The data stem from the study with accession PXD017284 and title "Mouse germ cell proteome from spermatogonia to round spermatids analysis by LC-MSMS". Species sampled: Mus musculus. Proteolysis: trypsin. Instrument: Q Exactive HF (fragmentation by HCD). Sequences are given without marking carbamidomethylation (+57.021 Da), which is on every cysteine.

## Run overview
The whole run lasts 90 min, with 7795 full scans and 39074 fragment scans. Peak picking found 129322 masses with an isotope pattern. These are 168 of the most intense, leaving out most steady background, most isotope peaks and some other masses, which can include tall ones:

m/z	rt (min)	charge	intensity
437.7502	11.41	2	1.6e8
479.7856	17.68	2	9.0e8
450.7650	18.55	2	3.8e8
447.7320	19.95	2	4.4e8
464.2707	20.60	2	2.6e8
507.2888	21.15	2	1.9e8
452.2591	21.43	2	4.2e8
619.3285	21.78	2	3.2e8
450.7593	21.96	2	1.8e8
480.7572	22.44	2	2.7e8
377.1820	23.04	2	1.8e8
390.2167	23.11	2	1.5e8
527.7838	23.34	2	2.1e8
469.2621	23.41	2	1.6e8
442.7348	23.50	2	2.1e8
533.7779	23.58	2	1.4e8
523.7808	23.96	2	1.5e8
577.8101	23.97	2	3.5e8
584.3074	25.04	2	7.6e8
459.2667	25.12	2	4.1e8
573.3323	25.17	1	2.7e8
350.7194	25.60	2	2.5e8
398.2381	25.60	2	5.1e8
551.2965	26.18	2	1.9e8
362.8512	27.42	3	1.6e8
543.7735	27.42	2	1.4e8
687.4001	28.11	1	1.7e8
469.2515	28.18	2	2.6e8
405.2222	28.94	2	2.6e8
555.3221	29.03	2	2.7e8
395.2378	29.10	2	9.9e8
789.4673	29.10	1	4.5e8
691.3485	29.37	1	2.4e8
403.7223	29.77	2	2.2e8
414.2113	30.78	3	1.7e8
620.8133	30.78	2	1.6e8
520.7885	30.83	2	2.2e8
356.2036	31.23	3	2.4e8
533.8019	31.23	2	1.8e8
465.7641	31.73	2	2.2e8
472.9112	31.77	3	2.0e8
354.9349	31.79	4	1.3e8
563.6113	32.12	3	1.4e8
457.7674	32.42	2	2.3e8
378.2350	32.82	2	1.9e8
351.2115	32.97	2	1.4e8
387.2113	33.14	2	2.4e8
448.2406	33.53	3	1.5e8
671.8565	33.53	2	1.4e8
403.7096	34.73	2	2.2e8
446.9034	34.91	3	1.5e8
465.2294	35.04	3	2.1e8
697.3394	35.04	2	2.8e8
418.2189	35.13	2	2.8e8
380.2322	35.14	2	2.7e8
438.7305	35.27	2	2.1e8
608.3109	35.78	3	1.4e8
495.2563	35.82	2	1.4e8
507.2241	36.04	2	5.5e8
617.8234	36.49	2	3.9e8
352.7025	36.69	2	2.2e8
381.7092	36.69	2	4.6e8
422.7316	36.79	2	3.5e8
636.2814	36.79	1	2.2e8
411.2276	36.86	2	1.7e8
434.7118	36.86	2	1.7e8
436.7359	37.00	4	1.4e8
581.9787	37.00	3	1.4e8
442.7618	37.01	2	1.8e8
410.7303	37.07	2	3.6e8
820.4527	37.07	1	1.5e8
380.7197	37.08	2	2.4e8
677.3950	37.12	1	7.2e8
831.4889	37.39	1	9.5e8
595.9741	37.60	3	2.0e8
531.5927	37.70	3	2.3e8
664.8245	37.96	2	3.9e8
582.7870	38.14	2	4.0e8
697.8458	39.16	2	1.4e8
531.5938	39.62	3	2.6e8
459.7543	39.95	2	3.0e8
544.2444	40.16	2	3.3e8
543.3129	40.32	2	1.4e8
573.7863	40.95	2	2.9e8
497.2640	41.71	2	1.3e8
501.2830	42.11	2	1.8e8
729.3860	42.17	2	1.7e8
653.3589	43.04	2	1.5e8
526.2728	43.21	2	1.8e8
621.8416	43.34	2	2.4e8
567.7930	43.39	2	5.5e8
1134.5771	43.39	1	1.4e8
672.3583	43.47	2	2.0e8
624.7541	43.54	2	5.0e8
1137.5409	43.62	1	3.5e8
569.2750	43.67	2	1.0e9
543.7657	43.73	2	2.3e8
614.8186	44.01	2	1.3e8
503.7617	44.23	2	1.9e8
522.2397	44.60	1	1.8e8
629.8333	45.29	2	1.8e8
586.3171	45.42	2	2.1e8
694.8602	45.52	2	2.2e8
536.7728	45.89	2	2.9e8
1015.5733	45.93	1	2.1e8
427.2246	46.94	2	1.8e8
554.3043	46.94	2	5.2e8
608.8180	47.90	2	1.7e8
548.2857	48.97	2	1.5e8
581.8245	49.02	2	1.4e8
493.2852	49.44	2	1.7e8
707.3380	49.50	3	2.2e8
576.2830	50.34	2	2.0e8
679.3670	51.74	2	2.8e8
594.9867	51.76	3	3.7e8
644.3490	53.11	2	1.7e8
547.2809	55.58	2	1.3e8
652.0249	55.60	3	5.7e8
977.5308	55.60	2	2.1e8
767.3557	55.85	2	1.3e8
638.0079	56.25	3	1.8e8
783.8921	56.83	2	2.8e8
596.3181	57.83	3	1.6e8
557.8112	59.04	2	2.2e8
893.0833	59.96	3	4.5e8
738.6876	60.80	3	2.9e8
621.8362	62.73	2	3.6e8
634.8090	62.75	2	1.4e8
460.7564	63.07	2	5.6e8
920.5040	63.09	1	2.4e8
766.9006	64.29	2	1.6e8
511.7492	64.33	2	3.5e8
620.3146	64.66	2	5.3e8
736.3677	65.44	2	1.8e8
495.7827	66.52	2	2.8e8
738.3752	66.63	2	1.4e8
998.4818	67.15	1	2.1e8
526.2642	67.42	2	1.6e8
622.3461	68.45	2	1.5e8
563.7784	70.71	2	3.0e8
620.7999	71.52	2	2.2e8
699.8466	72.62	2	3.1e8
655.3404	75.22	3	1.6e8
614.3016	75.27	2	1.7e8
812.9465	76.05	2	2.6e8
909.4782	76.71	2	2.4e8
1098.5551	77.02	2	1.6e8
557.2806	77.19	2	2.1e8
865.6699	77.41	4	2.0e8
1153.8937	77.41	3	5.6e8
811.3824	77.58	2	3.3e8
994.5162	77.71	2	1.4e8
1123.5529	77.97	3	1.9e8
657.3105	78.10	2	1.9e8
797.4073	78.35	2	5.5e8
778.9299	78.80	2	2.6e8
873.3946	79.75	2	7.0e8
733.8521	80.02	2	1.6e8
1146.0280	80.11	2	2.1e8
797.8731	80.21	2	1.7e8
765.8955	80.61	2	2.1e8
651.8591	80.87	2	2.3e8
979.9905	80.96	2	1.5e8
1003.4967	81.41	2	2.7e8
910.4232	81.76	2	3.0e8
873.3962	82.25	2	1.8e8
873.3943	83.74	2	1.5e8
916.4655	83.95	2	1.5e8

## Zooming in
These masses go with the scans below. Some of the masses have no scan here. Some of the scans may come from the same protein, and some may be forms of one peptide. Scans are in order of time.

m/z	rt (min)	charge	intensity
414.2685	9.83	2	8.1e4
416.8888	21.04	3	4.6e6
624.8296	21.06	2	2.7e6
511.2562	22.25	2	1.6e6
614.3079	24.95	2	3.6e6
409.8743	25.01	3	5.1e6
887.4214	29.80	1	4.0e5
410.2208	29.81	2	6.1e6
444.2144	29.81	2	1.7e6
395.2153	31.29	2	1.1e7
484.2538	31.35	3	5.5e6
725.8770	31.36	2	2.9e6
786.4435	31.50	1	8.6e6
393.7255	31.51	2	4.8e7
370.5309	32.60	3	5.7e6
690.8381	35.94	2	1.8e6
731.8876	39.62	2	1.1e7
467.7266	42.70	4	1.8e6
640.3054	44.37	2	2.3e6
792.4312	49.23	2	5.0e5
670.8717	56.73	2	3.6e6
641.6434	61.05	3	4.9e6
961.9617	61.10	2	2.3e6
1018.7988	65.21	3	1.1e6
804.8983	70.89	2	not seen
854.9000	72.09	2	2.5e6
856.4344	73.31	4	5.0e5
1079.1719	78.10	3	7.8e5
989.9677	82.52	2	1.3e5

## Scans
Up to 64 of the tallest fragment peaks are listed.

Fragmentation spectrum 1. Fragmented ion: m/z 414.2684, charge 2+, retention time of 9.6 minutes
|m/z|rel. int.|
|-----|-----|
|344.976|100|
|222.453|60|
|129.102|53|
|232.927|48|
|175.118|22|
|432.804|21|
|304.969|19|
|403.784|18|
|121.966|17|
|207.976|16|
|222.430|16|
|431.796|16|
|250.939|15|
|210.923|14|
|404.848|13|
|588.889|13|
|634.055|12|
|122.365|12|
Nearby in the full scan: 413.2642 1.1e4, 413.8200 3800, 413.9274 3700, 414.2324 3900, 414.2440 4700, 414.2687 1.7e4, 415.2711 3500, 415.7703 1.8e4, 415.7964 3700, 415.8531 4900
Peak annotations: no assignments
Proposed sequence: no confident match

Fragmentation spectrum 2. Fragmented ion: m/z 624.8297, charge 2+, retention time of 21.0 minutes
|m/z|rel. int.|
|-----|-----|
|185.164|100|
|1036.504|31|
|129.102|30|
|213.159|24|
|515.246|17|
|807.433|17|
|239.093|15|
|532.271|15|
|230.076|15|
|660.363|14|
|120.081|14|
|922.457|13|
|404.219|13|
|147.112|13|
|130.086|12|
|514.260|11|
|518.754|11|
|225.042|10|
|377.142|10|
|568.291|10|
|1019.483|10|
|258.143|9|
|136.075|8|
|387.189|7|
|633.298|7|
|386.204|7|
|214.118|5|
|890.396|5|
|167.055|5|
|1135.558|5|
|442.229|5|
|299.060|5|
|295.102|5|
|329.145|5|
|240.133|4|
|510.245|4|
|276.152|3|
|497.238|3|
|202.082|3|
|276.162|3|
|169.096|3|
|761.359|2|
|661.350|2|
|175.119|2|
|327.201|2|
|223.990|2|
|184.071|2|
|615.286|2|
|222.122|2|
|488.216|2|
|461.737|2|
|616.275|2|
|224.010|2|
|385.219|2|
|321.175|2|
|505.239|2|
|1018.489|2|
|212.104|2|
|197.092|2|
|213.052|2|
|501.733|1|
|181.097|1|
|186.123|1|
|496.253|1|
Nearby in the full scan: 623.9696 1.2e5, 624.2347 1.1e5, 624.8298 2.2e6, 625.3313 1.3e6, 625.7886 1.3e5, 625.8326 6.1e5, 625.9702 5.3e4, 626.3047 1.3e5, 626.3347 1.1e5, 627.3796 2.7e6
Peak annotations: imm F at 120.081 | y1-18 at 129.102 | y1-17 at 130.086 | y1 at 147.112 | a2 at 185.164 | int(VN-28) at 186.123 | int(ND-28) at 202.082 | b2 at 213.159 | int(VN) at 214.118 | int(ND) at 230.076 | y2-18 at 258.143 | y2 at 276.152 | b3 at 327.201 | int(VND) at 329.145 | int(NDF) at 377.142 | int(KQQ) at 385.219 | y3-18 at 386.204 | y3-17 at 387.189 | b4 at 442.229 | y7^2 at 461.737 | int(NDFK) at 505.239 | y8-17^2 at 510.245 | y4-18 at 514.260 | y4-17 at 515.246 | y8^2 at 518.754 | y4 at 532.271 | y9^2 at 568.291 | y5 at 660.363 | y6 at 807.433 | y7 at 922.457 | y8-18 at 1018.489 | y8-17 at 1019.483 | y8 at 1036.504 | y9 at 1135.558
Proposed sequence: LVNDFKQQEK
Certainty: 99%
Alternatives: nothing close
Source protein: RIKEN cDNA 1700013H16 gene (1700013H16Rik, Q9DAC5)

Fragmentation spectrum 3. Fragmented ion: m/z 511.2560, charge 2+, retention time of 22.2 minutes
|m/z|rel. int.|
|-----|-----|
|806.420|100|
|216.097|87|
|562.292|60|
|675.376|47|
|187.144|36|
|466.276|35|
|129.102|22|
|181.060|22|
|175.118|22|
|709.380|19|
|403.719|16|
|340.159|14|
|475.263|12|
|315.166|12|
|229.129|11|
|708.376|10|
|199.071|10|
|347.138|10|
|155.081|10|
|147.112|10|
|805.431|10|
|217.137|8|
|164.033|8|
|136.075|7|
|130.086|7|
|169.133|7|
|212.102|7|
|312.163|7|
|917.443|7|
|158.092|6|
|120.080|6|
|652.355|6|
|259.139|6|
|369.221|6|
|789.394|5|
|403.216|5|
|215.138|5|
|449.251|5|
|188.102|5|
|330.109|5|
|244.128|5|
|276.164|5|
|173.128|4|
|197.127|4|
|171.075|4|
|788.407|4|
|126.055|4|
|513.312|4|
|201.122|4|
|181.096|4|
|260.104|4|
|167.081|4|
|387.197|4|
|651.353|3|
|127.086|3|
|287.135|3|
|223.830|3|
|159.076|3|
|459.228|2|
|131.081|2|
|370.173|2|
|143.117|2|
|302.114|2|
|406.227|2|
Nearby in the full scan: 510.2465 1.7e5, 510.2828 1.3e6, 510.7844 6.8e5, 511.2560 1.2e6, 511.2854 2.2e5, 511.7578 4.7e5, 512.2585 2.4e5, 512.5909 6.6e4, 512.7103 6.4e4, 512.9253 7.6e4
Peak annotations: int(SA-28) at 131.081 | y1-17 at 158.092 | int(SA) at 159.076 | int(LS-28) at 173.128 | y1 at 175.118 | a2 at 188.102 | b2-17 at 199.071 | int(LS) at 201.122 | b2 at 216.097 | y4-18^2 at 229.129 | y2-17 at 259.139 | int(QM) at 260.104 | y2 at 276.164 | int(SAQ) at 287.135 | b3-17 at 330.109 | b3 at 347.138 | y3-17 at 387.197 | y7^2 at 403.719 | y8-17^2 at 459.228 | y4 at 475.263 | y5 at 562.292 | y6 at 675.376 | y7-18 at 788.407 | y7-17 at 789.394 | y7 at 806.420 | y8-17 at 917.443
Proposed sequence: SQMLSAQTR
Certainty: 99%
Alternatives: nothing close
Source protein: Predicted gene, 61616 (Gm61616, A0ABA7IXC9)

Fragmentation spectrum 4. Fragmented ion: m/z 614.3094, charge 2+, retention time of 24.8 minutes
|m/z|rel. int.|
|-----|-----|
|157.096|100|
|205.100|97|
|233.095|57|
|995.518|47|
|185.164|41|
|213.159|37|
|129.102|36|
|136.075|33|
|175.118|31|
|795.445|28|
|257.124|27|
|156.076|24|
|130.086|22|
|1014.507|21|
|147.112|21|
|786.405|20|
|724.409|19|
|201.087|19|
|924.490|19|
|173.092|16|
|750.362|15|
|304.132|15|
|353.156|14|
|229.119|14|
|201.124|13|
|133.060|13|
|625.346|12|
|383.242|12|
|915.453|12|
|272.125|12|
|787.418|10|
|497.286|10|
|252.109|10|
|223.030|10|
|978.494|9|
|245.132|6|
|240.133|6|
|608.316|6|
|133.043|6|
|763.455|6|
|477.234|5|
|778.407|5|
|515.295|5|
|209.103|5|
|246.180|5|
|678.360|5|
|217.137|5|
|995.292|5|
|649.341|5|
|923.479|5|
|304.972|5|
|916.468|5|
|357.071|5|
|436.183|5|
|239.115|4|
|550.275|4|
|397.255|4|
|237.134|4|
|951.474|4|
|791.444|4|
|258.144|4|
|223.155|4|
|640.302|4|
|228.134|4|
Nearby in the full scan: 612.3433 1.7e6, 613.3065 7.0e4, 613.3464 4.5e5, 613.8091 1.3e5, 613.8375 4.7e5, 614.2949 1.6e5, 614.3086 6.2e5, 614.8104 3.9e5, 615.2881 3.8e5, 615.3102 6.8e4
Peak annotations: y1-18 at 129.102 | y1-17 at 130.086 | y1 at 147.112 | a2 at 205.100 | b2 at 233.095 | y2 at 246.180 | int(AEA) at 272.125 | b3 at 304.132 | y3 at 383.242 | y4 at 497.286 | y5-17 at 608.316 | y5 at 625.346 | y6 at 724.409 | y7-17 at 778.407 | y7 at 795.445 | y8 at 924.490 | y9-17 at 978.494 | y9 at 995.518
Proposed sequence: TMAEAVQNHVK
Certainty: 99%
Alternatives: nothing close
Source protein: Thioredoxin reductase 2, mitochondrial (Txnrd2, Q9JLT4)

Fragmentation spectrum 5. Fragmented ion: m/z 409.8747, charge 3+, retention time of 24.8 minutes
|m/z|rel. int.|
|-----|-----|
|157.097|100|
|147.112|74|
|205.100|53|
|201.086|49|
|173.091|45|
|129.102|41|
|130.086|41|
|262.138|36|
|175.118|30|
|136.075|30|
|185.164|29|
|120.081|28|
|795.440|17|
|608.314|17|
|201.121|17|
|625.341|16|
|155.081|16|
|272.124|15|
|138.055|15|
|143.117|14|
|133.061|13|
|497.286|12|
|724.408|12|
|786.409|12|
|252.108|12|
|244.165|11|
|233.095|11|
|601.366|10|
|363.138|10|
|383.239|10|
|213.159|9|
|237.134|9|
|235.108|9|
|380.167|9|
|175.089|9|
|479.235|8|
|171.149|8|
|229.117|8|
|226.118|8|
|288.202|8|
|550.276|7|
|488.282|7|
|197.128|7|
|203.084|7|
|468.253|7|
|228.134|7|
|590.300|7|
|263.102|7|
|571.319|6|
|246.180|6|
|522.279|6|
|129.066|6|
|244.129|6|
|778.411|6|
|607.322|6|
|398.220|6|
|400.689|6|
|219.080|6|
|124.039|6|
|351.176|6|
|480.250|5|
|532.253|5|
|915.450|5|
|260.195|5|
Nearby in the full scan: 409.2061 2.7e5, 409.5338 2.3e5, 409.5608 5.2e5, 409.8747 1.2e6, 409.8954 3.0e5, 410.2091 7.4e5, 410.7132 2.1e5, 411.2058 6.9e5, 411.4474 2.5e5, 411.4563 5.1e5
The same neutral mass as scan 4, in a different charge state and at about the same time. The peaks in common include that scan's b2, y1, y2, y3, y4, y5, y6 and y7.
Peak annotations: y1-18 at 129.102 | y1-17 at 130.086 | y1 at 147.112 | a2 at 205.100 | b2 at 233.095 | y2 at 246.180 | int(AEA) at 272.124 | int(NHV) at 351.176 | int(QNH) at 380.167 | y3 at 383.239 | y7^2 at 398.220 | int(VQNH) at 479.235 | y4-17 at 480.250 | y4 at 497.286 | b10-18^2 at 532.253 | y5-17 at 608.314 | y5 at 625.341 | y6 at 724.408 | y7-17 at 778.411 | y7 at 795.440
Proposed sequence: TMAEAVQNHVK
Certainty: 99%
Alternatives: nothing close
Source protein: Thioredoxin reductase 2, mitochondrial (Txnrd2, Q9JLT4)

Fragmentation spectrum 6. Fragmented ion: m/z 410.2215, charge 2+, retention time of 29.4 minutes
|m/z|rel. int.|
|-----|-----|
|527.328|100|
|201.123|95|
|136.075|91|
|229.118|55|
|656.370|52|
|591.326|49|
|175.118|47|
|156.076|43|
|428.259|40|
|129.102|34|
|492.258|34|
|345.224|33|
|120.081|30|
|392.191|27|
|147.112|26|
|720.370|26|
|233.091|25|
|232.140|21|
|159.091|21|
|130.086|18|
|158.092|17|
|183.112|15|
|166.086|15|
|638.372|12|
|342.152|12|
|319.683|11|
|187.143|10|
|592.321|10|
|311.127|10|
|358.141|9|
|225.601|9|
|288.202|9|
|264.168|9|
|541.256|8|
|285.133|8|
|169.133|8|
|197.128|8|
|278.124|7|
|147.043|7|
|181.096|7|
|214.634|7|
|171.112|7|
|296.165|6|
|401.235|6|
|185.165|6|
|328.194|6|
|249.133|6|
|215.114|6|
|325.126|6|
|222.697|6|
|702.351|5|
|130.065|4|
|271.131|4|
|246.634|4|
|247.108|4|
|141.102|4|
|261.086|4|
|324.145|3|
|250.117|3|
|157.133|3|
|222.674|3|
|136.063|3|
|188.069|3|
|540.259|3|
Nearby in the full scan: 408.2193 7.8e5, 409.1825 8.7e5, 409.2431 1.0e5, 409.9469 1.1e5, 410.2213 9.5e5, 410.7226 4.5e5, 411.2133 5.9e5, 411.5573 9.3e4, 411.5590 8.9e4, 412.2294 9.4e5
Peak annotations: y1-17 at 158.092 | y1 at 175.118 | a2 at 201.123 | y4-64^2 at 214.634 | y2-17 at 215.114 | b2 at 229.118 | y2 at 232.140 | y4^2 at 246.634 | y5-64^2 at 264.168 | y5^2 at 296.165 | y3-17 at 328.194 | y3 at 345.224 | y4-64 at 428.259 | y4 at 492.258 | y5-64 at 527.328 | y5 at 591.326 | y6-64 at 656.370 | y6 at 720.370
Proposed sequence: VEVM[Oxidation]LGR
Certainty: 99%
Alternatives: nothing close
Source protein: RIKEN cDNA 1700013H16 gene (1700013H16Rik, Q9DAC5)

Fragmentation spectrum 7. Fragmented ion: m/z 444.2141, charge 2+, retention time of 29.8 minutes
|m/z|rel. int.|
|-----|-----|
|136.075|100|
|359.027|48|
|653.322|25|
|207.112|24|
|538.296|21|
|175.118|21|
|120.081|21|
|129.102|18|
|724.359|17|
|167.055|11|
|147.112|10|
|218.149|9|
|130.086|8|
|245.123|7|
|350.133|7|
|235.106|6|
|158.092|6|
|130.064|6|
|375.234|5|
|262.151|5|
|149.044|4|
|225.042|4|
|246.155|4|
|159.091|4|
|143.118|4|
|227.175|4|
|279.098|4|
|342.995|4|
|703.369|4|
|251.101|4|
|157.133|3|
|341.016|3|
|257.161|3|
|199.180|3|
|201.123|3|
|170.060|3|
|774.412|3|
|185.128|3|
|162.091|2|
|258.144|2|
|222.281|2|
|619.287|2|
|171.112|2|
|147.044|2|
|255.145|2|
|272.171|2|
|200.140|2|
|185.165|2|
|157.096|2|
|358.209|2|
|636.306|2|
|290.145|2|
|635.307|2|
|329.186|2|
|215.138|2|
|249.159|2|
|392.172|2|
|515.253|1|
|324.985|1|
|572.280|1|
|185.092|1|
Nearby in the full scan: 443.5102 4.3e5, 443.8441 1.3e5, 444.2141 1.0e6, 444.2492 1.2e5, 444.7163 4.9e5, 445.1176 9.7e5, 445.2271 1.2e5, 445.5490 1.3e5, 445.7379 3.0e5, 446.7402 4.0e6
Peak annotations: imm Y at 136.075 | y1-17 at 158.092 | y1 at 175.118 | int(IS) at 201.123 | a2 at 207.112 | b2 at 235.106 | y2-17 at 245.123 | int(DY-28) at 251.101 | y2 at 262.151 | int(DY) at 279.098 | b3 at 350.133 | y3-17 at 358.209 | y3 at 375.234 | y4 at 538.296 | y5-18 at 635.307 | y5 at 653.322 | y6 at 724.359
Proposed sequence: YADYISR
Certainty: 99%
Alternatives: nothing close
Source protein: Sentrin-specific protease 2 (Senp2, Q91ZX6)

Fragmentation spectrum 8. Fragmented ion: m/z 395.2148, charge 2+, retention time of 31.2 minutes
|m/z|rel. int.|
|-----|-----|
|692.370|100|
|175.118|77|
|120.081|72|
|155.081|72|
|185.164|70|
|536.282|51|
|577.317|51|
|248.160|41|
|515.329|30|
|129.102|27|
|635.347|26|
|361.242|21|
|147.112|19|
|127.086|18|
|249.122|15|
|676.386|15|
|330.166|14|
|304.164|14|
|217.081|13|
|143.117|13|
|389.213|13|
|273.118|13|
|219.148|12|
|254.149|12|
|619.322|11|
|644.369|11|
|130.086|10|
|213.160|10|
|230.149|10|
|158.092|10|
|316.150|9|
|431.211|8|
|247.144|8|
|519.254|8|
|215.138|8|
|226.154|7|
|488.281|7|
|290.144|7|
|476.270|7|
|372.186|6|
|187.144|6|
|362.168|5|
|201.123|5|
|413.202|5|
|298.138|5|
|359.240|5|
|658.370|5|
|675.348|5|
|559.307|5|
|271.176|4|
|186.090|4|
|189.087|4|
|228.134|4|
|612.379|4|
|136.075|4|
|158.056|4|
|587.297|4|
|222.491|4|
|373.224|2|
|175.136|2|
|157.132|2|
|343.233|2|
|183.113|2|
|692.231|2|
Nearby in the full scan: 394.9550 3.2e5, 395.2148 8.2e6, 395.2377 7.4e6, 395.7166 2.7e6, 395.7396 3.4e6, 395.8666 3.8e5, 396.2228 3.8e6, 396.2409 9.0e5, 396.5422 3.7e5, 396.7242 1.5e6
Peak annotations: imm F at 120.081 | a2 at 127.086 | b2 at 155.081 | y1-17 at 158.092 | y1 at 175.118 | int(VF-28) at 219.148 | a3 at 226.154 | int(VF) at 247.144 | b3 at 254.149 | y2-17 at 273.118 | y2 at 290.144 | int(GVF) at 304.164 | int(FVD) at 362.168 | y3-17 at 372.186 | y3 at 389.213 | y4-17 at 519.254 | y4 at 536.282 | y5 at 635.347 | y6-17 at 675.348 | y6 at 692.370
Proposed sequence: PGVFVDR
Certainty: 99%
Alternatives: nothing close
Source protein: Nuclear valosin-containing protein-like (Nvl, Q9DBY8)

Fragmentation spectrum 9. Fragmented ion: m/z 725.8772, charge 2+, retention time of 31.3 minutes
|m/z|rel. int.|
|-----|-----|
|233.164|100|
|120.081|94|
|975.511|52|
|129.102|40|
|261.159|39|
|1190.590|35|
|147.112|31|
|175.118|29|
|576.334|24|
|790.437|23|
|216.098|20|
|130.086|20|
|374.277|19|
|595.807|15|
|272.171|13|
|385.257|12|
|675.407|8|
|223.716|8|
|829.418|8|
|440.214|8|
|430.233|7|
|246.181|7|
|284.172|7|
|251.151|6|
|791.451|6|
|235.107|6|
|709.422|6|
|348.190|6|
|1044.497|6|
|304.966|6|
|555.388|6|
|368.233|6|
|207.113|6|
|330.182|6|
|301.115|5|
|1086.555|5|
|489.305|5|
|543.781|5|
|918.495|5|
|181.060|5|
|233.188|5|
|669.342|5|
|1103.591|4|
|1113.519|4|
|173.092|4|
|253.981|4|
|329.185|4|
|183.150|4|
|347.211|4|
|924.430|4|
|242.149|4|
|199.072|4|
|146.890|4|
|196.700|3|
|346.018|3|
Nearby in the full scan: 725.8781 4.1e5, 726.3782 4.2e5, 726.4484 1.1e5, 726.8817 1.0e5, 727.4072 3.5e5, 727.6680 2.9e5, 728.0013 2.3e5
Peak annotations: imm F at 120.081 | y1-18 at 129.102 | y1-17 at 130.086 | y1 at 147.112 | int(FS-28) at 207.113 | int(SQ) at 216.098 | a2 at 233.164 | int(FS) at 235.107 | y2 at 246.181 | b2 at 261.159 | int(GQD) at 301.115 | b3-18 at 330.182 | b3 at 348.190 | y3 at 374.277 | int(VSDK) at 430.233 | y4 at 489.305 | y10-17^2 at 543.781 | y5 at 576.334 | y11^2 at 595.807 | y12^2 at 669.342 | y6 at 675.407 | y7 at 790.437 | y8 at 918.495 | y9 at 975.511 | y10-17 at 1086.555 | y10 at 1103.591 | y11 at 1190.590
Proposed sequence: LFSQGQDVSDKVK
Certainty: 99%
Alternatives: nothing close
Source protein: Afadin (Afdn, Q9QZQ1)

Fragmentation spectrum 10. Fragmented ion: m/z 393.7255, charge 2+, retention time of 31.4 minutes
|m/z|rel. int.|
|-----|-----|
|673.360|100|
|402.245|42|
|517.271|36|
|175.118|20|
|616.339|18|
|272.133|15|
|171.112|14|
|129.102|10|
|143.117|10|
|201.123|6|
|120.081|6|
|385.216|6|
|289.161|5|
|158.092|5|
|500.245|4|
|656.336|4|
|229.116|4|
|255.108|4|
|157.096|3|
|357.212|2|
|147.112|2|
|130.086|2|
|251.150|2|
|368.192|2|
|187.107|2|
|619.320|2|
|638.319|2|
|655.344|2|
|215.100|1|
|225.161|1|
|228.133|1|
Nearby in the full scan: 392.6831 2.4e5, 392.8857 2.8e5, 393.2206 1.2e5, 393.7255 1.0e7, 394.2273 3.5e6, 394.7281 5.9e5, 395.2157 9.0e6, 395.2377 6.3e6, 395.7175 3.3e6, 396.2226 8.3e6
Peak annotations: int(GV-28) at 129.102 | a2 at 143.117 | int(GV) at 157.096 | y1-17 at 158.092 | b2 at 171.112 | y1 at 175.118 | int(VD-28) at 187.107 | int(DI-28) at 201.123 | int(VD) at 215.100 | int(IN) at 228.133 | int(DI) at 229.116 | y2-17 at 272.133 | y2 at 289.161 | y3 at 402.245 | y4-17 at 500.245 | y4 at 517.271 | y5 at 616.339 | y6-18 at 655.344 | y6-17 at 656.336 | y6 at 673.360
Proposed sequence: IGVDINR
Certainty: 95%
Alternatives: nothing close
Source protein: RIKEN cDNA 1700013H16 gene (1700013H16Rik, Q9DAC5)

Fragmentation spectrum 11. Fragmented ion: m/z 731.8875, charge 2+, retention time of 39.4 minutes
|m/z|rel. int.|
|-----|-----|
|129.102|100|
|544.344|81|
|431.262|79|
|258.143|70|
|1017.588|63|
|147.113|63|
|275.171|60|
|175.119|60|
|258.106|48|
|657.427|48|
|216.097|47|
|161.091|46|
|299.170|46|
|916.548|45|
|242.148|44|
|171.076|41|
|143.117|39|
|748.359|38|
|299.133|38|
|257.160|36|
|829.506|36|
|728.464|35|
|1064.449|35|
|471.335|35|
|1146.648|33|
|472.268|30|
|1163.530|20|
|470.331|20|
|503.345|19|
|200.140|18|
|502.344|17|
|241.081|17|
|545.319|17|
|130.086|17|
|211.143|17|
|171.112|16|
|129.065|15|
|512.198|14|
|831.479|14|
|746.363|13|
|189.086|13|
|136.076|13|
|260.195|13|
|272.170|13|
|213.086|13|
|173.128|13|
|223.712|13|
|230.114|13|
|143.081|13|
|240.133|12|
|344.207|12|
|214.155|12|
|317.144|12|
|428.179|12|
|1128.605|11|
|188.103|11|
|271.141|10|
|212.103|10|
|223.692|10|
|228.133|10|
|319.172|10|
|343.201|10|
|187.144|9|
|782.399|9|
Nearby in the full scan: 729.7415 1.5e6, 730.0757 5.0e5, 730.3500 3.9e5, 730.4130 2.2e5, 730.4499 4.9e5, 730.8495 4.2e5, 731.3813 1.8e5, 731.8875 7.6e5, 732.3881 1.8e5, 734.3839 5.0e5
Peak annotations: y1-18 at 129.102 | y1-17 at 130.086 | int(LG-28) at 143.117 | y1 at 147.113 | a2 at 161.091 | b2-18 at 171.076 | int(LG) at 171.112 | int(SQ-28) at 188.103 | b2 at 189.086 | int(VQ-28) at 200.140 | int(SQ) at 216.097 | int(VQ) at 228.133 | int(QE-28) at 230.114 | y2-18 at 257.160 | int(QE) at 258.106 | y2-17 at 258.143 | y2 at 275.171 | b3-18 at 299.133 | b3 at 317.144 | b4-18 at 428.179 | y4 at 431.262 | y5 at 544.344 | y6 at 657.427 | y7 at 728.464 | y8 at 829.506 | y9 at 916.548 | y10 at 1017.588 | y11 at 1146.648
Proposed sequence: TSQETSTALLGVQK
Certainty: 99%
Alternatives: nothing close
Source protein: Ankyrin repeat and KH domain containing 1 (Ankhd1, E9PUR0)

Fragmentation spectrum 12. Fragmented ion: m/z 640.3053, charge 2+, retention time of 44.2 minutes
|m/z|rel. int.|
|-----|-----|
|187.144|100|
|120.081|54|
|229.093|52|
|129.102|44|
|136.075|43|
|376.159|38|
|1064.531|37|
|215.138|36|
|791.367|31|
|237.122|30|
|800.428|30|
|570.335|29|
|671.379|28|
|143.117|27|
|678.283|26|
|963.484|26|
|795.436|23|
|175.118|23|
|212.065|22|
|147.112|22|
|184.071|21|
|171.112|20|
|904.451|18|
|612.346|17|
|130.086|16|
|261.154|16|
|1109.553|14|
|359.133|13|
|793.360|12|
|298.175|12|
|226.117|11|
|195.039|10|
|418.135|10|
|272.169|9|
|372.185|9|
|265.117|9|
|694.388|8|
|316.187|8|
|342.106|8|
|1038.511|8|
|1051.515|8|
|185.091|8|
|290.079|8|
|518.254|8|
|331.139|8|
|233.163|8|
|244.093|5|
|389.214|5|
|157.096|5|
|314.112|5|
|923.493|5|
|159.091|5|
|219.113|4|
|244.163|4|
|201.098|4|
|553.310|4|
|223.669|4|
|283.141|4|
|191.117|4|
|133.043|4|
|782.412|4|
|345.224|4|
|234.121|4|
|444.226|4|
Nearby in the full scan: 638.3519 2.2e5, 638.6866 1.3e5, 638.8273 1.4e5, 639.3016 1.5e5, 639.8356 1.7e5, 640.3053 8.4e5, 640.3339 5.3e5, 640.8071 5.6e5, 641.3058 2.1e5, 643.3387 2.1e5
Peak annotations: imm F at 120.081 | y1-18 at 129.102 | y1-17 at 130.086 | imm C(cam) at 133.043 | y1 at 147.112 | a2 at 201.098 | b2-17 at 212.065 | b2 at 229.093 | y2 at 261.154 | b3-17 at 359.133 | y3-17 at 372.185 | b3 at 376.159 | y3 at 389.214 | int(CEQ) at 418.135 | y4 at 518.254 | y5 at 678.283 | y6 at 791.367 | y7 at 904.451 | y8 at 1051.515
Proposed sequence: NNFLLCEQNK
Certainty: 99%
Alternatives: nothing close
Source protein: Tudor domain-containing protein 1 (Tdrd1, Q99MV1)
Likely co-fragmented peptide: TLTYETPQGLR/2 at m/z 639.83, with y1 at 175.118 | b2 at 215.138 | b3 at 316.187 | y3 at 345.224 | y5 at 570.335 | y6 at 671.379 | y8 at 963.484 | y9 at 1064.531

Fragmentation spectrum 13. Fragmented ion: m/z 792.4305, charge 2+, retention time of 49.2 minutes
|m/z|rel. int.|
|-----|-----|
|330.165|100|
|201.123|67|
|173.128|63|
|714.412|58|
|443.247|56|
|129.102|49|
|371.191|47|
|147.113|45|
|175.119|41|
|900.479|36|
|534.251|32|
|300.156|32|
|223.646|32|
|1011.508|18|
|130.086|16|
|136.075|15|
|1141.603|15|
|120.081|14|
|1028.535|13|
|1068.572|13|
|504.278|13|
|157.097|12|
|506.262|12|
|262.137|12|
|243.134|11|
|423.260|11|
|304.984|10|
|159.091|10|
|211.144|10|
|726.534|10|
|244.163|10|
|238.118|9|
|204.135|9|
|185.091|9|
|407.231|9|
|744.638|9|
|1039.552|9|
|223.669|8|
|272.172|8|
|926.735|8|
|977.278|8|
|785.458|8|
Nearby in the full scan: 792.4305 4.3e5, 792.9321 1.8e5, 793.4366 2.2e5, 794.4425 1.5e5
Peak annotations: y1-18 at 129.102 | y1-17 at 130.086 | y1 at 147.113 | a2 at 173.128 | b2 at 201.123 | int(PL) at 211.144 | int(LE) at 243.134 | y2 at 262.137 | b3 at 330.165 | b4 at 443.247 | y4 at 504.278 | y9-17^2 at 506.262 | y6 at 714.412 | y8 at 900.479 | y9-17 at 1011.508 | y9 at 1028.535 | y10 at 1141.603
Proposed sequence: SLELIQGEPLNKDK
Certainty: 99%
Alternatives: nothing close
Source protein: Ankyrin repeat and KH domain containing 1 (Ankhd1, E9PUR0)

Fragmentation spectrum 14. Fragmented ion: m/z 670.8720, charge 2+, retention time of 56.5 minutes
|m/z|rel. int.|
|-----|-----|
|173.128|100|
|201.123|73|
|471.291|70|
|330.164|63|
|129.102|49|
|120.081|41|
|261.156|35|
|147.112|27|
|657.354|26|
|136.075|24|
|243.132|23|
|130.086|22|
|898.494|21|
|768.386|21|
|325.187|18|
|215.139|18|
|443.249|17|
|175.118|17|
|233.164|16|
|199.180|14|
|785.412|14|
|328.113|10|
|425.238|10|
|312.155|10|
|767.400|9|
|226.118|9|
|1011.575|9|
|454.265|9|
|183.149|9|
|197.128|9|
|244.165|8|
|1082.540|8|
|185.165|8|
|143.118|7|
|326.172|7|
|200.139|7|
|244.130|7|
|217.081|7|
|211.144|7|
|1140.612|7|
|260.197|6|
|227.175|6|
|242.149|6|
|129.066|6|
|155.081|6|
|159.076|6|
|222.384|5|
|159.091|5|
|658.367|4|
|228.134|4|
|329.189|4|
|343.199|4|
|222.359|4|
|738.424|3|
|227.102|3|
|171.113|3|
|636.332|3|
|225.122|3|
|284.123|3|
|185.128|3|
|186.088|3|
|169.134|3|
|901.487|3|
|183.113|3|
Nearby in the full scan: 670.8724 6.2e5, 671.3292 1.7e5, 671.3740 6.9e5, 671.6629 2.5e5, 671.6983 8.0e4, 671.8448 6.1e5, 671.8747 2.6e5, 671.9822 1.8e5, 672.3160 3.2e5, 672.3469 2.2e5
Relative to scan 13, this peptide measures about 243.12 Da lighter. The peaks in common include scan 13's b2, b3, b4 and y1. Shifted by that mass: that scan's y4 to 261.156 (y2 here), y6 to 471.291 (y4 here), y8 to 657.354 (y6 here), y9 to 785.412 (y7 here), y10 to 898.494 (y8 here).
Peak annotations: y1-18 at 129.102 | y1-17 at 130.086 | y1 at 147.112 | a2 at 173.128 | b2-18 at 183.113 | int(PL-28) at 183.149 | int(QG) at 186.088 | int(LI-28) at 199.180 | int(LN-28) at 200.139 | b2 at 201.123 | int(PL) at 211.144 | int(LE-28) at 215.139 | int(LE-18) at 225.122 | int(EP) at 227.102 | int(LI) at 227.175 | int(LN) at 228.134 | int(IQ) at 242.149 | int(LE) at 243.132 | y2-17 at 244.130 | y2 at 261.156 | int(GEP) at 284.123 | b3-18 at 312.155 | int(PLN) at 325.187 | b3 at 330.164 | b4-18 at 425.238 | b4 at 443.249 | y4-17 at 454.265 | y4 at 471.291 | y6 at 657.354 | y7-18 at 767.400 | y7-17 at 768.386 | y7 at 785.412 | y8 at 898.494 | y9 at 1011.575 | y10 at 1140.612
Proposed sequence: SLELIQGEPLNK
Certainty: 99%
Alternatives: nothing close
Source protein: Ankyrin repeat and KH domain containing 1 (Ankhd1, E9PUR0)

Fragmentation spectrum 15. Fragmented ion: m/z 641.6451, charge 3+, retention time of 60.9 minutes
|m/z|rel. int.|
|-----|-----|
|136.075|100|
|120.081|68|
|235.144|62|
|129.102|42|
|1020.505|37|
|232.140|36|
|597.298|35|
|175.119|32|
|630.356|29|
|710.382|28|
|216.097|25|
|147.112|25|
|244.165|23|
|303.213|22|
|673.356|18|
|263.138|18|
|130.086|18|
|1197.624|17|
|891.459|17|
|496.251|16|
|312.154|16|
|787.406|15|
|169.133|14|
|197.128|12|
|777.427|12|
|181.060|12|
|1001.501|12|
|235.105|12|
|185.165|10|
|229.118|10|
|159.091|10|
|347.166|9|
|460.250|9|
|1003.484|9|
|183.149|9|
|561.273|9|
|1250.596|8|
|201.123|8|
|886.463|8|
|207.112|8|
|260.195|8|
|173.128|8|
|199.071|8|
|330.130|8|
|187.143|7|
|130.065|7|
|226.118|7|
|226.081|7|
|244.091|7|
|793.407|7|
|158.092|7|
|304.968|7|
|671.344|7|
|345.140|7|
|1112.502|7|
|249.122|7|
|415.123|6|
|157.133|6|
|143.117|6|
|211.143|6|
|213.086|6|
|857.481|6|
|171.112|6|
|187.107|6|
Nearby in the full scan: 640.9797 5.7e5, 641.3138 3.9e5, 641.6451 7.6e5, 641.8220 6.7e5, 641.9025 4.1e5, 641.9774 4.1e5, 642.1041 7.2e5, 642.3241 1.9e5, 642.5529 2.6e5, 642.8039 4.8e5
Peak annotations: imm F at 120.081 | y1-17 at 158.092 | y1 at 175.119 | b2-17 at 199.071 | b2 at 216.097 | y2 at 303.213 | int(PVD) at 312.154 | b3 at 345.140 | y6 at 673.356 | y7 at 787.406 | y8 at 886.463 | y9 at 1001.501 | y11 at 1197.624
Proposed sequence: SQEFSFPVDVNPASDKR
Certainty: 99%
Alternatives: nothing close
Source protein: Ankyrin repeat and KH domain containing 1 (Ankhd1, E9PUR0)

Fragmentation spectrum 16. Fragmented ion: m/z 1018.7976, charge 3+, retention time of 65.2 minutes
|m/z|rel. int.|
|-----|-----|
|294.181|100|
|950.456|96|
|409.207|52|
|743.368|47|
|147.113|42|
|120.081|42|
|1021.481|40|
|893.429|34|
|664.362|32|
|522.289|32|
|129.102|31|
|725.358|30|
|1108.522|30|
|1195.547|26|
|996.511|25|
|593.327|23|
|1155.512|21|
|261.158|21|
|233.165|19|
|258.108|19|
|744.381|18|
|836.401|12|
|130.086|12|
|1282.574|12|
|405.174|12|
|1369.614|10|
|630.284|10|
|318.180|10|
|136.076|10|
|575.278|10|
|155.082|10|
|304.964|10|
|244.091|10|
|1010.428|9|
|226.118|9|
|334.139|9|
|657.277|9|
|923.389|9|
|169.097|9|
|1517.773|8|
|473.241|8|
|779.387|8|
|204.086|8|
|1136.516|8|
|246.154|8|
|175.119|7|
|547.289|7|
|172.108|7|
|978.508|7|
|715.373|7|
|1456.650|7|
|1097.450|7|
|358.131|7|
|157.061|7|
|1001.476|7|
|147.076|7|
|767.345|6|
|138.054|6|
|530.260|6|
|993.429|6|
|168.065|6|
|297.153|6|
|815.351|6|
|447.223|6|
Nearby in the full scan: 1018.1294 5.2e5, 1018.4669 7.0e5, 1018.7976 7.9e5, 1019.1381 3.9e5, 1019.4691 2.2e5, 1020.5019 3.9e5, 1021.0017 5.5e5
Peak annotations: imm F at 120.081 | y1-18 at 129.102 | y1-17 at 130.086 | y1 at 147.113 | int(GP) at 155.082 | int(PA) at 169.097 | int(AGP) at 226.118 | a2 at 233.165 | int(GDA) at 244.091 | int(GEA) at 258.108 | b2 at 261.158 | y2 at 294.181 | int(AGPA) at 297.153 | b3 at 318.180 | int(FGE) at 334.139 | int(FGEA) at 405.174 | y3 at 409.207 | b4 at 447.223 | y4 at 522.289 | b6 at 575.278 | y5 at 593.327 | y6 at 664.362 | a8 at 715.373 | b8-18 at 725.358 | b8 at 743.368 | y7 at 779.387 | y8 at 836.401 | y9 at 893.429 | y10 at 950.456 | b11-18 at 978.508 | b11 at 996.511 | y11 at 1021.481 | y12 at 1108.522 | y29^2 at 1155.512 | y13 at 1195.547 | y14 at 1282.574 | y15 at 1369.614 | y16 at 1456.650
Proposed sequence: LFGEAGPAPGVGGGGGGGGGSSSSSSAGGGDAALDFK with an M+2 precursor
Certainty: 99%
Alternatives: nothing close
Source protein: Ankyrin repeat and KH domain containing 1 (Ankhd1, E9PUR0)

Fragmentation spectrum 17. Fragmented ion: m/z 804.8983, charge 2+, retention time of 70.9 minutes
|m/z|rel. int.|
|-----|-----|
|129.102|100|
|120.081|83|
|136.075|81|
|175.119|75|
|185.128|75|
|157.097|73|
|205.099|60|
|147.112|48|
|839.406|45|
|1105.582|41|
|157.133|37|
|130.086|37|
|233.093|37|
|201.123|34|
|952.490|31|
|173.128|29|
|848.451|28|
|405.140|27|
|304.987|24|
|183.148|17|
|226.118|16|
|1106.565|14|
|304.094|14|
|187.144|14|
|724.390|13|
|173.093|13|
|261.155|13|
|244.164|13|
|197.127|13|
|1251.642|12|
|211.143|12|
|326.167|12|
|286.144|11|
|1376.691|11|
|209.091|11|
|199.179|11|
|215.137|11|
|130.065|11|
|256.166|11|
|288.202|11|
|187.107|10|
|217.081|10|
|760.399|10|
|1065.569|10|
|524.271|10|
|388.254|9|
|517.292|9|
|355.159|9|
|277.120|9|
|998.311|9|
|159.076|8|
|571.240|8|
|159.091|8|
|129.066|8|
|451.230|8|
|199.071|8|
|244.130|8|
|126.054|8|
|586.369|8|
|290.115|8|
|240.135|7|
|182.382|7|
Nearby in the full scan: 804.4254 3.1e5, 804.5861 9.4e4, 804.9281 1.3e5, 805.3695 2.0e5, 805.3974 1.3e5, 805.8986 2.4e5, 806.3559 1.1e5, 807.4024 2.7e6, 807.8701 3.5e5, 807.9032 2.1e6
Peak annotations: y1-18 at 129.102 | y1-17 at 130.086 | y1 at 147.112 | a2 at 205.099 | b2 at 233.093 | b3 at 290.115 | int(MGD) at 304.094 | y3 at 388.254 | b4 at 405.140 | y4 at 517.292 | y7 at 848.451 | y10 at 1105.582 | y13 at 1376.691
Proposed sequence: TMGDVGTVMSLEQIK
Certainty: 99%
Alternatives: nothing close
Source protein: WD repeat-containing protein 19 (Wdr19, Q3UGF1)

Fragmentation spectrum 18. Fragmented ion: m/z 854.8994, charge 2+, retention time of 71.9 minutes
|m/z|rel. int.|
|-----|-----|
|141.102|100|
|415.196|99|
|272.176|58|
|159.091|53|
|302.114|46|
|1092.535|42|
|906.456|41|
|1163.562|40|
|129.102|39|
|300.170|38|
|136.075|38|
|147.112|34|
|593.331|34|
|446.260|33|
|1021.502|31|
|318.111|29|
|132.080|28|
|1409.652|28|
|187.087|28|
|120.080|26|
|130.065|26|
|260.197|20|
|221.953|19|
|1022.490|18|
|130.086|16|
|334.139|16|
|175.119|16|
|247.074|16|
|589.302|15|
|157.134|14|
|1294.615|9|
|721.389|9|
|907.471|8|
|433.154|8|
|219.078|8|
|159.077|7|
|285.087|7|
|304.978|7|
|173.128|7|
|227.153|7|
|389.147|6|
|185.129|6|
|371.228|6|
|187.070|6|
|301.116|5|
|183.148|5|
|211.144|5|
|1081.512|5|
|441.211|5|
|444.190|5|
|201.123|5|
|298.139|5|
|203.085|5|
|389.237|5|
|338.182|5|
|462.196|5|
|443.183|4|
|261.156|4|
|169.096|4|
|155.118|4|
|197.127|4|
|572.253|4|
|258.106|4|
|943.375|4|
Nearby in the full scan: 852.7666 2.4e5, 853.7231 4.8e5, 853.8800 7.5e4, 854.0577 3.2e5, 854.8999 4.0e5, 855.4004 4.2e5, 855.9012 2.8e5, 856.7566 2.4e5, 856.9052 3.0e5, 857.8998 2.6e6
Peak annotations: imm F at 120.080 | y1-18 at 129.102 | y1-17 at 130.086 | y1 at 147.112 | int(AD-28) at 159.077 | imm W at 159.091 | int(AD) at 187.070 | int(MA) at 203.085 | int(DM-28) at 219.078 | int(DM) at 247.074 | int(AAD) at 258.106 | y2 at 260.197 | a2 at 272.176 | b2 at 300.170 | int(DGQ) at 301.116 | int(WD) at 302.114 | int(DMA) at 318.111 | int(FGE) at 334.139 | y3-18 at 371.228 | int(DMAA) at 389.147 | y3 at 389.237 | b3 at 415.196 | int(WDM) at 433.154 | y4 at 446.260 | int(QFGE) at 462.196 | y5 at 593.331 | y6 at 721.389 | y8 at 906.456 | y9 at 1021.502 | y10 at 1092.535 | y11 at 1163.562 | y12 at 1294.615 | y13 at 1409.652
Proposed sequence: LWDMAADGQQFGEIK
Certainty: 99%
Alternatives: nothing close
Source protein: F-box/WD repeat-containing protein 9 (Fbxw9, F8VPX2)

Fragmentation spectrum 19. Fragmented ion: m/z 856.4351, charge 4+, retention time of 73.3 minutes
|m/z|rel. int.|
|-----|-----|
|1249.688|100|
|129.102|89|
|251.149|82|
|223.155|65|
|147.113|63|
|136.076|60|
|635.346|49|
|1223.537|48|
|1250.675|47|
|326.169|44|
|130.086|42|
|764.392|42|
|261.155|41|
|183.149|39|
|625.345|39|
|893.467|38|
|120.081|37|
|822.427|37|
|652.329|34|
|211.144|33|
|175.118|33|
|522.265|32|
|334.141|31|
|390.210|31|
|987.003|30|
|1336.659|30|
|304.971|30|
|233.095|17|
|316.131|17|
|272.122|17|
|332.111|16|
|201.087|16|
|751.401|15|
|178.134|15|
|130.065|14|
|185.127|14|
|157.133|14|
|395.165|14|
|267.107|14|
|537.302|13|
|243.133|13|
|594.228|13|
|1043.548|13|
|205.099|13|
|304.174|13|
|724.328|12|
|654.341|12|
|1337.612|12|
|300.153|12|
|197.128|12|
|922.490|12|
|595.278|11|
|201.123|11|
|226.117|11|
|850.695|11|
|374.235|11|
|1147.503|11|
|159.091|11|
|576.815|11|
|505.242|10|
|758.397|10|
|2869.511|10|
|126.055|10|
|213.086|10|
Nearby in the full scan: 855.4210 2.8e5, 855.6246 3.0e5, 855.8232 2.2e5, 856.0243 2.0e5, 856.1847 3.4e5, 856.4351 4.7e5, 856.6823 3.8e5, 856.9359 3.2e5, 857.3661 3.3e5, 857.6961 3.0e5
Peak annotations: y1-18 at 129.102 | y1-17 at 130.086 | y1 at 147.113 | int(LA-28) at 157.133 | int(PL-28) at 183.149 | int(LA) at 185.127 | int(AE) at 201.087 | int(TV) at 201.123 | int(PL) at 211.144 | a2 at 223.155 | b4^2 at 226.117 | int(LE) at 243.133 | b2 at 251.149 | int(HE) at 267.107 | int(AEA) at 272.122 | b3-18 at 304.174 | int(QHE) at 395.165 | b5 at 522.265 | y11^2 at 576.815 | y12^2 at 625.345 | b6 at 635.346 | y14^2 at 758.397 | b7 at 764.392 | y15^2 at 822.427 | y17^2 at 922.490 | y18^2 at 987.003 | y19^2 at 1043.548 | b11 at 1223.537 | y12 at 1249.688
Proposed sequence: HLAEALEQTDDIIETVQHEPPPARPLSTGEK with an M+1 precursor
Certainty: 90%
Alternatives: nothing close
Source protein: Predicted gene, 61616 (Gm61616, A0ABA7IXC9)

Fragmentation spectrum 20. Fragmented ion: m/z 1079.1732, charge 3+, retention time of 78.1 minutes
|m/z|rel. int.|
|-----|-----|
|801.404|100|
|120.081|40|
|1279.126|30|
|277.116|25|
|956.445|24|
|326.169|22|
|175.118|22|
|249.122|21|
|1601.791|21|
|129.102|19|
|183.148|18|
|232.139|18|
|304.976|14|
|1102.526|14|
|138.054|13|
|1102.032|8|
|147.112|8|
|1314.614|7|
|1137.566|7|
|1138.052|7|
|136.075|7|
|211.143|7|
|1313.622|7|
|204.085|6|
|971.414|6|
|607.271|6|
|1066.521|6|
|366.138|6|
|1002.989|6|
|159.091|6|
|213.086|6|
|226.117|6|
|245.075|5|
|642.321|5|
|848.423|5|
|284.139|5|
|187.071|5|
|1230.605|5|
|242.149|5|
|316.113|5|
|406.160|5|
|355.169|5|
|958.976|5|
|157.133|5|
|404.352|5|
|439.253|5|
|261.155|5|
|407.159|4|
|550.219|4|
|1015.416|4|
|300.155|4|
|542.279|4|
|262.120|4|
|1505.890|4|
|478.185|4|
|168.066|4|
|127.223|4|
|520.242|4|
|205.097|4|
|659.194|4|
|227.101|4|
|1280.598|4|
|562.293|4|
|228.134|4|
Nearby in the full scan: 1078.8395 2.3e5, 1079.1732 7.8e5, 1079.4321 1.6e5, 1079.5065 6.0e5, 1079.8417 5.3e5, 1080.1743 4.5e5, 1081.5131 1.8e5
Peak annotations: imm F at 120.081 | imm W at 159.091 | y1 at 175.118 | int(EG) at 187.071 | int(DP) at 213.086 | int(QP) at 226.117 | int(PE) at 227.101 | y2 at 232.139 | a2 at 249.122 | b2 at 277.116 | int(PW) at 284.139 | int(EEG) at 316.113 | int(PEV) at 326.169 | b3 at 406.160 | b5 at 550.219 | y10^2 at 562.293 | y6 at 642.321 | y14^2 at 801.404 | y17^2 at 958.976 | b9-17 at 1015.416 | y19^2 at 1066.521 | y20^2 at 1102.032 | y20^2 iso1 at 1102.526 | y21^2 at 1137.566 | y22^2 at 1230.605 | y23^2 at 1279.126 | y14 at 1601.791
Proposed sequence: FEEGSQPWAAQSLSDPFFSPEVRPPSEGR with an M+1 precursor
Certainty: 99%
Alternatives: nothing close
Source protein: Predicted gene, 61616 (Gm61616, A0ABA7IXC9)

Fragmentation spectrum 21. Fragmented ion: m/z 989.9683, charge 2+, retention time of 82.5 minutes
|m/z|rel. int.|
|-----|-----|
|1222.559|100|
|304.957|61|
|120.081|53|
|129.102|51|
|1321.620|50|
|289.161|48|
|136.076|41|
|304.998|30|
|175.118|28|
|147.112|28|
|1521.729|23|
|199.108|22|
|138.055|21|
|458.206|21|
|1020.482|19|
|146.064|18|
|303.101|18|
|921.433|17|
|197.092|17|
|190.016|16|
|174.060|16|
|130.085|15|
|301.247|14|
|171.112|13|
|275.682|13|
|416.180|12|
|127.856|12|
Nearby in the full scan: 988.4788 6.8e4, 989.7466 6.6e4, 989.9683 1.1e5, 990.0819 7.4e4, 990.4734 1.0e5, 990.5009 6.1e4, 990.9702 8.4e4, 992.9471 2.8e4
Peak annotations: a2 at 171.112 | y1 at 175.118 | b2 at 199.108 | y2 at 289.161 | b4 at 458.206 | y8 at 921.433 | y9 at 1020.482 | y11 at 1222.559 | y12 at 1321.620 | y14 at 1521.729
Proposed sequence: PTMQSLVSDVESITSDNR
Certainty: 90%
Alternatives: nothing close
Source protein: Predicted gene, 61616 (Gm61616, A0ABA7IXC9)

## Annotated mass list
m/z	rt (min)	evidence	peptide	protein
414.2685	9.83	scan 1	not assigned	-
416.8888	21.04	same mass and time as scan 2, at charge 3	LVNDFKQQEK	RIKEN cDNA 1700013H16 gene (Q9DAC5)
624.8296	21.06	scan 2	LVNDFKQQEK	RIKEN cDNA 1700013H16 gene (Q9DAC5)
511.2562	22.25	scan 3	SQMLSAQTR	Predicted gene, 61616 (A0ABA7IXC9)
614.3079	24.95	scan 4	TMAEAVQNHVK	Txnrd2
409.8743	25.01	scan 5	TMAEAVQNHVK	Txnrd2
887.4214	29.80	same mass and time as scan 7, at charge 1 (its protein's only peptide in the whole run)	YADYISR	Senp2 (rests on one peptide)
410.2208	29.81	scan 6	VEVM[Oxidation]LGR	RIKEN cDNA 1700013H16 gene (Q9DAC5)
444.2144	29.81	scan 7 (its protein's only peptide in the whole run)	YADYISR	Senp2 (rests on one peptide)
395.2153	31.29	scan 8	PGVFVDR	Nvl
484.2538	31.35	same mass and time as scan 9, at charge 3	LFSQGQDVSDKVK	Afdn
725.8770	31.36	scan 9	LFSQGQDVSDKVK	Afdn
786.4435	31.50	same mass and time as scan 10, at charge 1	IGVDINR	RIKEN cDNA 1700013H16 gene (Q9DAC5)
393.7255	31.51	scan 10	IGVDINR	RIKEN cDNA 1700013H16 gene (Q9DAC5)
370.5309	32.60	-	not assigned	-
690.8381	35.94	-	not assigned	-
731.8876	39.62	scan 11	TSQETSTALLGVQK	Ankhd1
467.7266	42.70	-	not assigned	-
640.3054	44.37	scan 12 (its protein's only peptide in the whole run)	NNFLLCEQNK	Tdrd1 (rests on one peptide)
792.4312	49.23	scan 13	SLELIQGEPLNKDK	Ankhd1
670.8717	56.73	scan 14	SLELIQGEPLNK	Ankhd1
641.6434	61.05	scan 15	SQEFSFPVDVNPASDKR	Ankhd1
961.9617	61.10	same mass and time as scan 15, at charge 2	SQEFSFPVDVNPASDKR	Ankhd1
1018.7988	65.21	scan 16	LFGEAGPAPGVGGGGGGGGGSSSSSSAGGGDAALDFK with an M+2 precursor	Ankhd1
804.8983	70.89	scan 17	TMGDVGTVMSLEQIK	Wdr19
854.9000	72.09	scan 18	LWDMAADGQQFGEIK	Fbxw9
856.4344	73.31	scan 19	HLAEALEQTDDIIETVQHEPPPARPLSTGEK with an M+1 precursor	Predicted gene, 61616 (A0ABA7IXC9)
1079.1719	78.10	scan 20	FEEGSQPWAAQSLSDPFFSPEVRPPSEGR with an M+1 precursor	Predicted gene, 61616 (A0ABA7IXC9)
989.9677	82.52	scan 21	PTMQSLVSDVESITSDNR	Predicted gene, 61616 (A0ABA7IXC9)

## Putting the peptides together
- Scans 2, 6 and 10: 3 peptides of RIKEN cDNA 1700013H16 gene (1700013H16Rik, Q9DAC5). These scans cover residues 136-149 and 216-225 of its 291 residues.
- Scans 3, 19, 20 and 21: 4 peptides of Predicted gene, 61616 (Gm61616, A0ABA7IXC9). These scans cover residues 4-34, 204-221, 377-405 and 615-623 of its 965 residues.
- Scans 11, 13, 14, 15 and 16: 5 peptides of Ankyrin repeat and KH domain containing 1 (Ankhd1, E9PUR0). These scans cover residues 46-82, 738-751, 806-819 and 1612-1628 of its 2548 residues.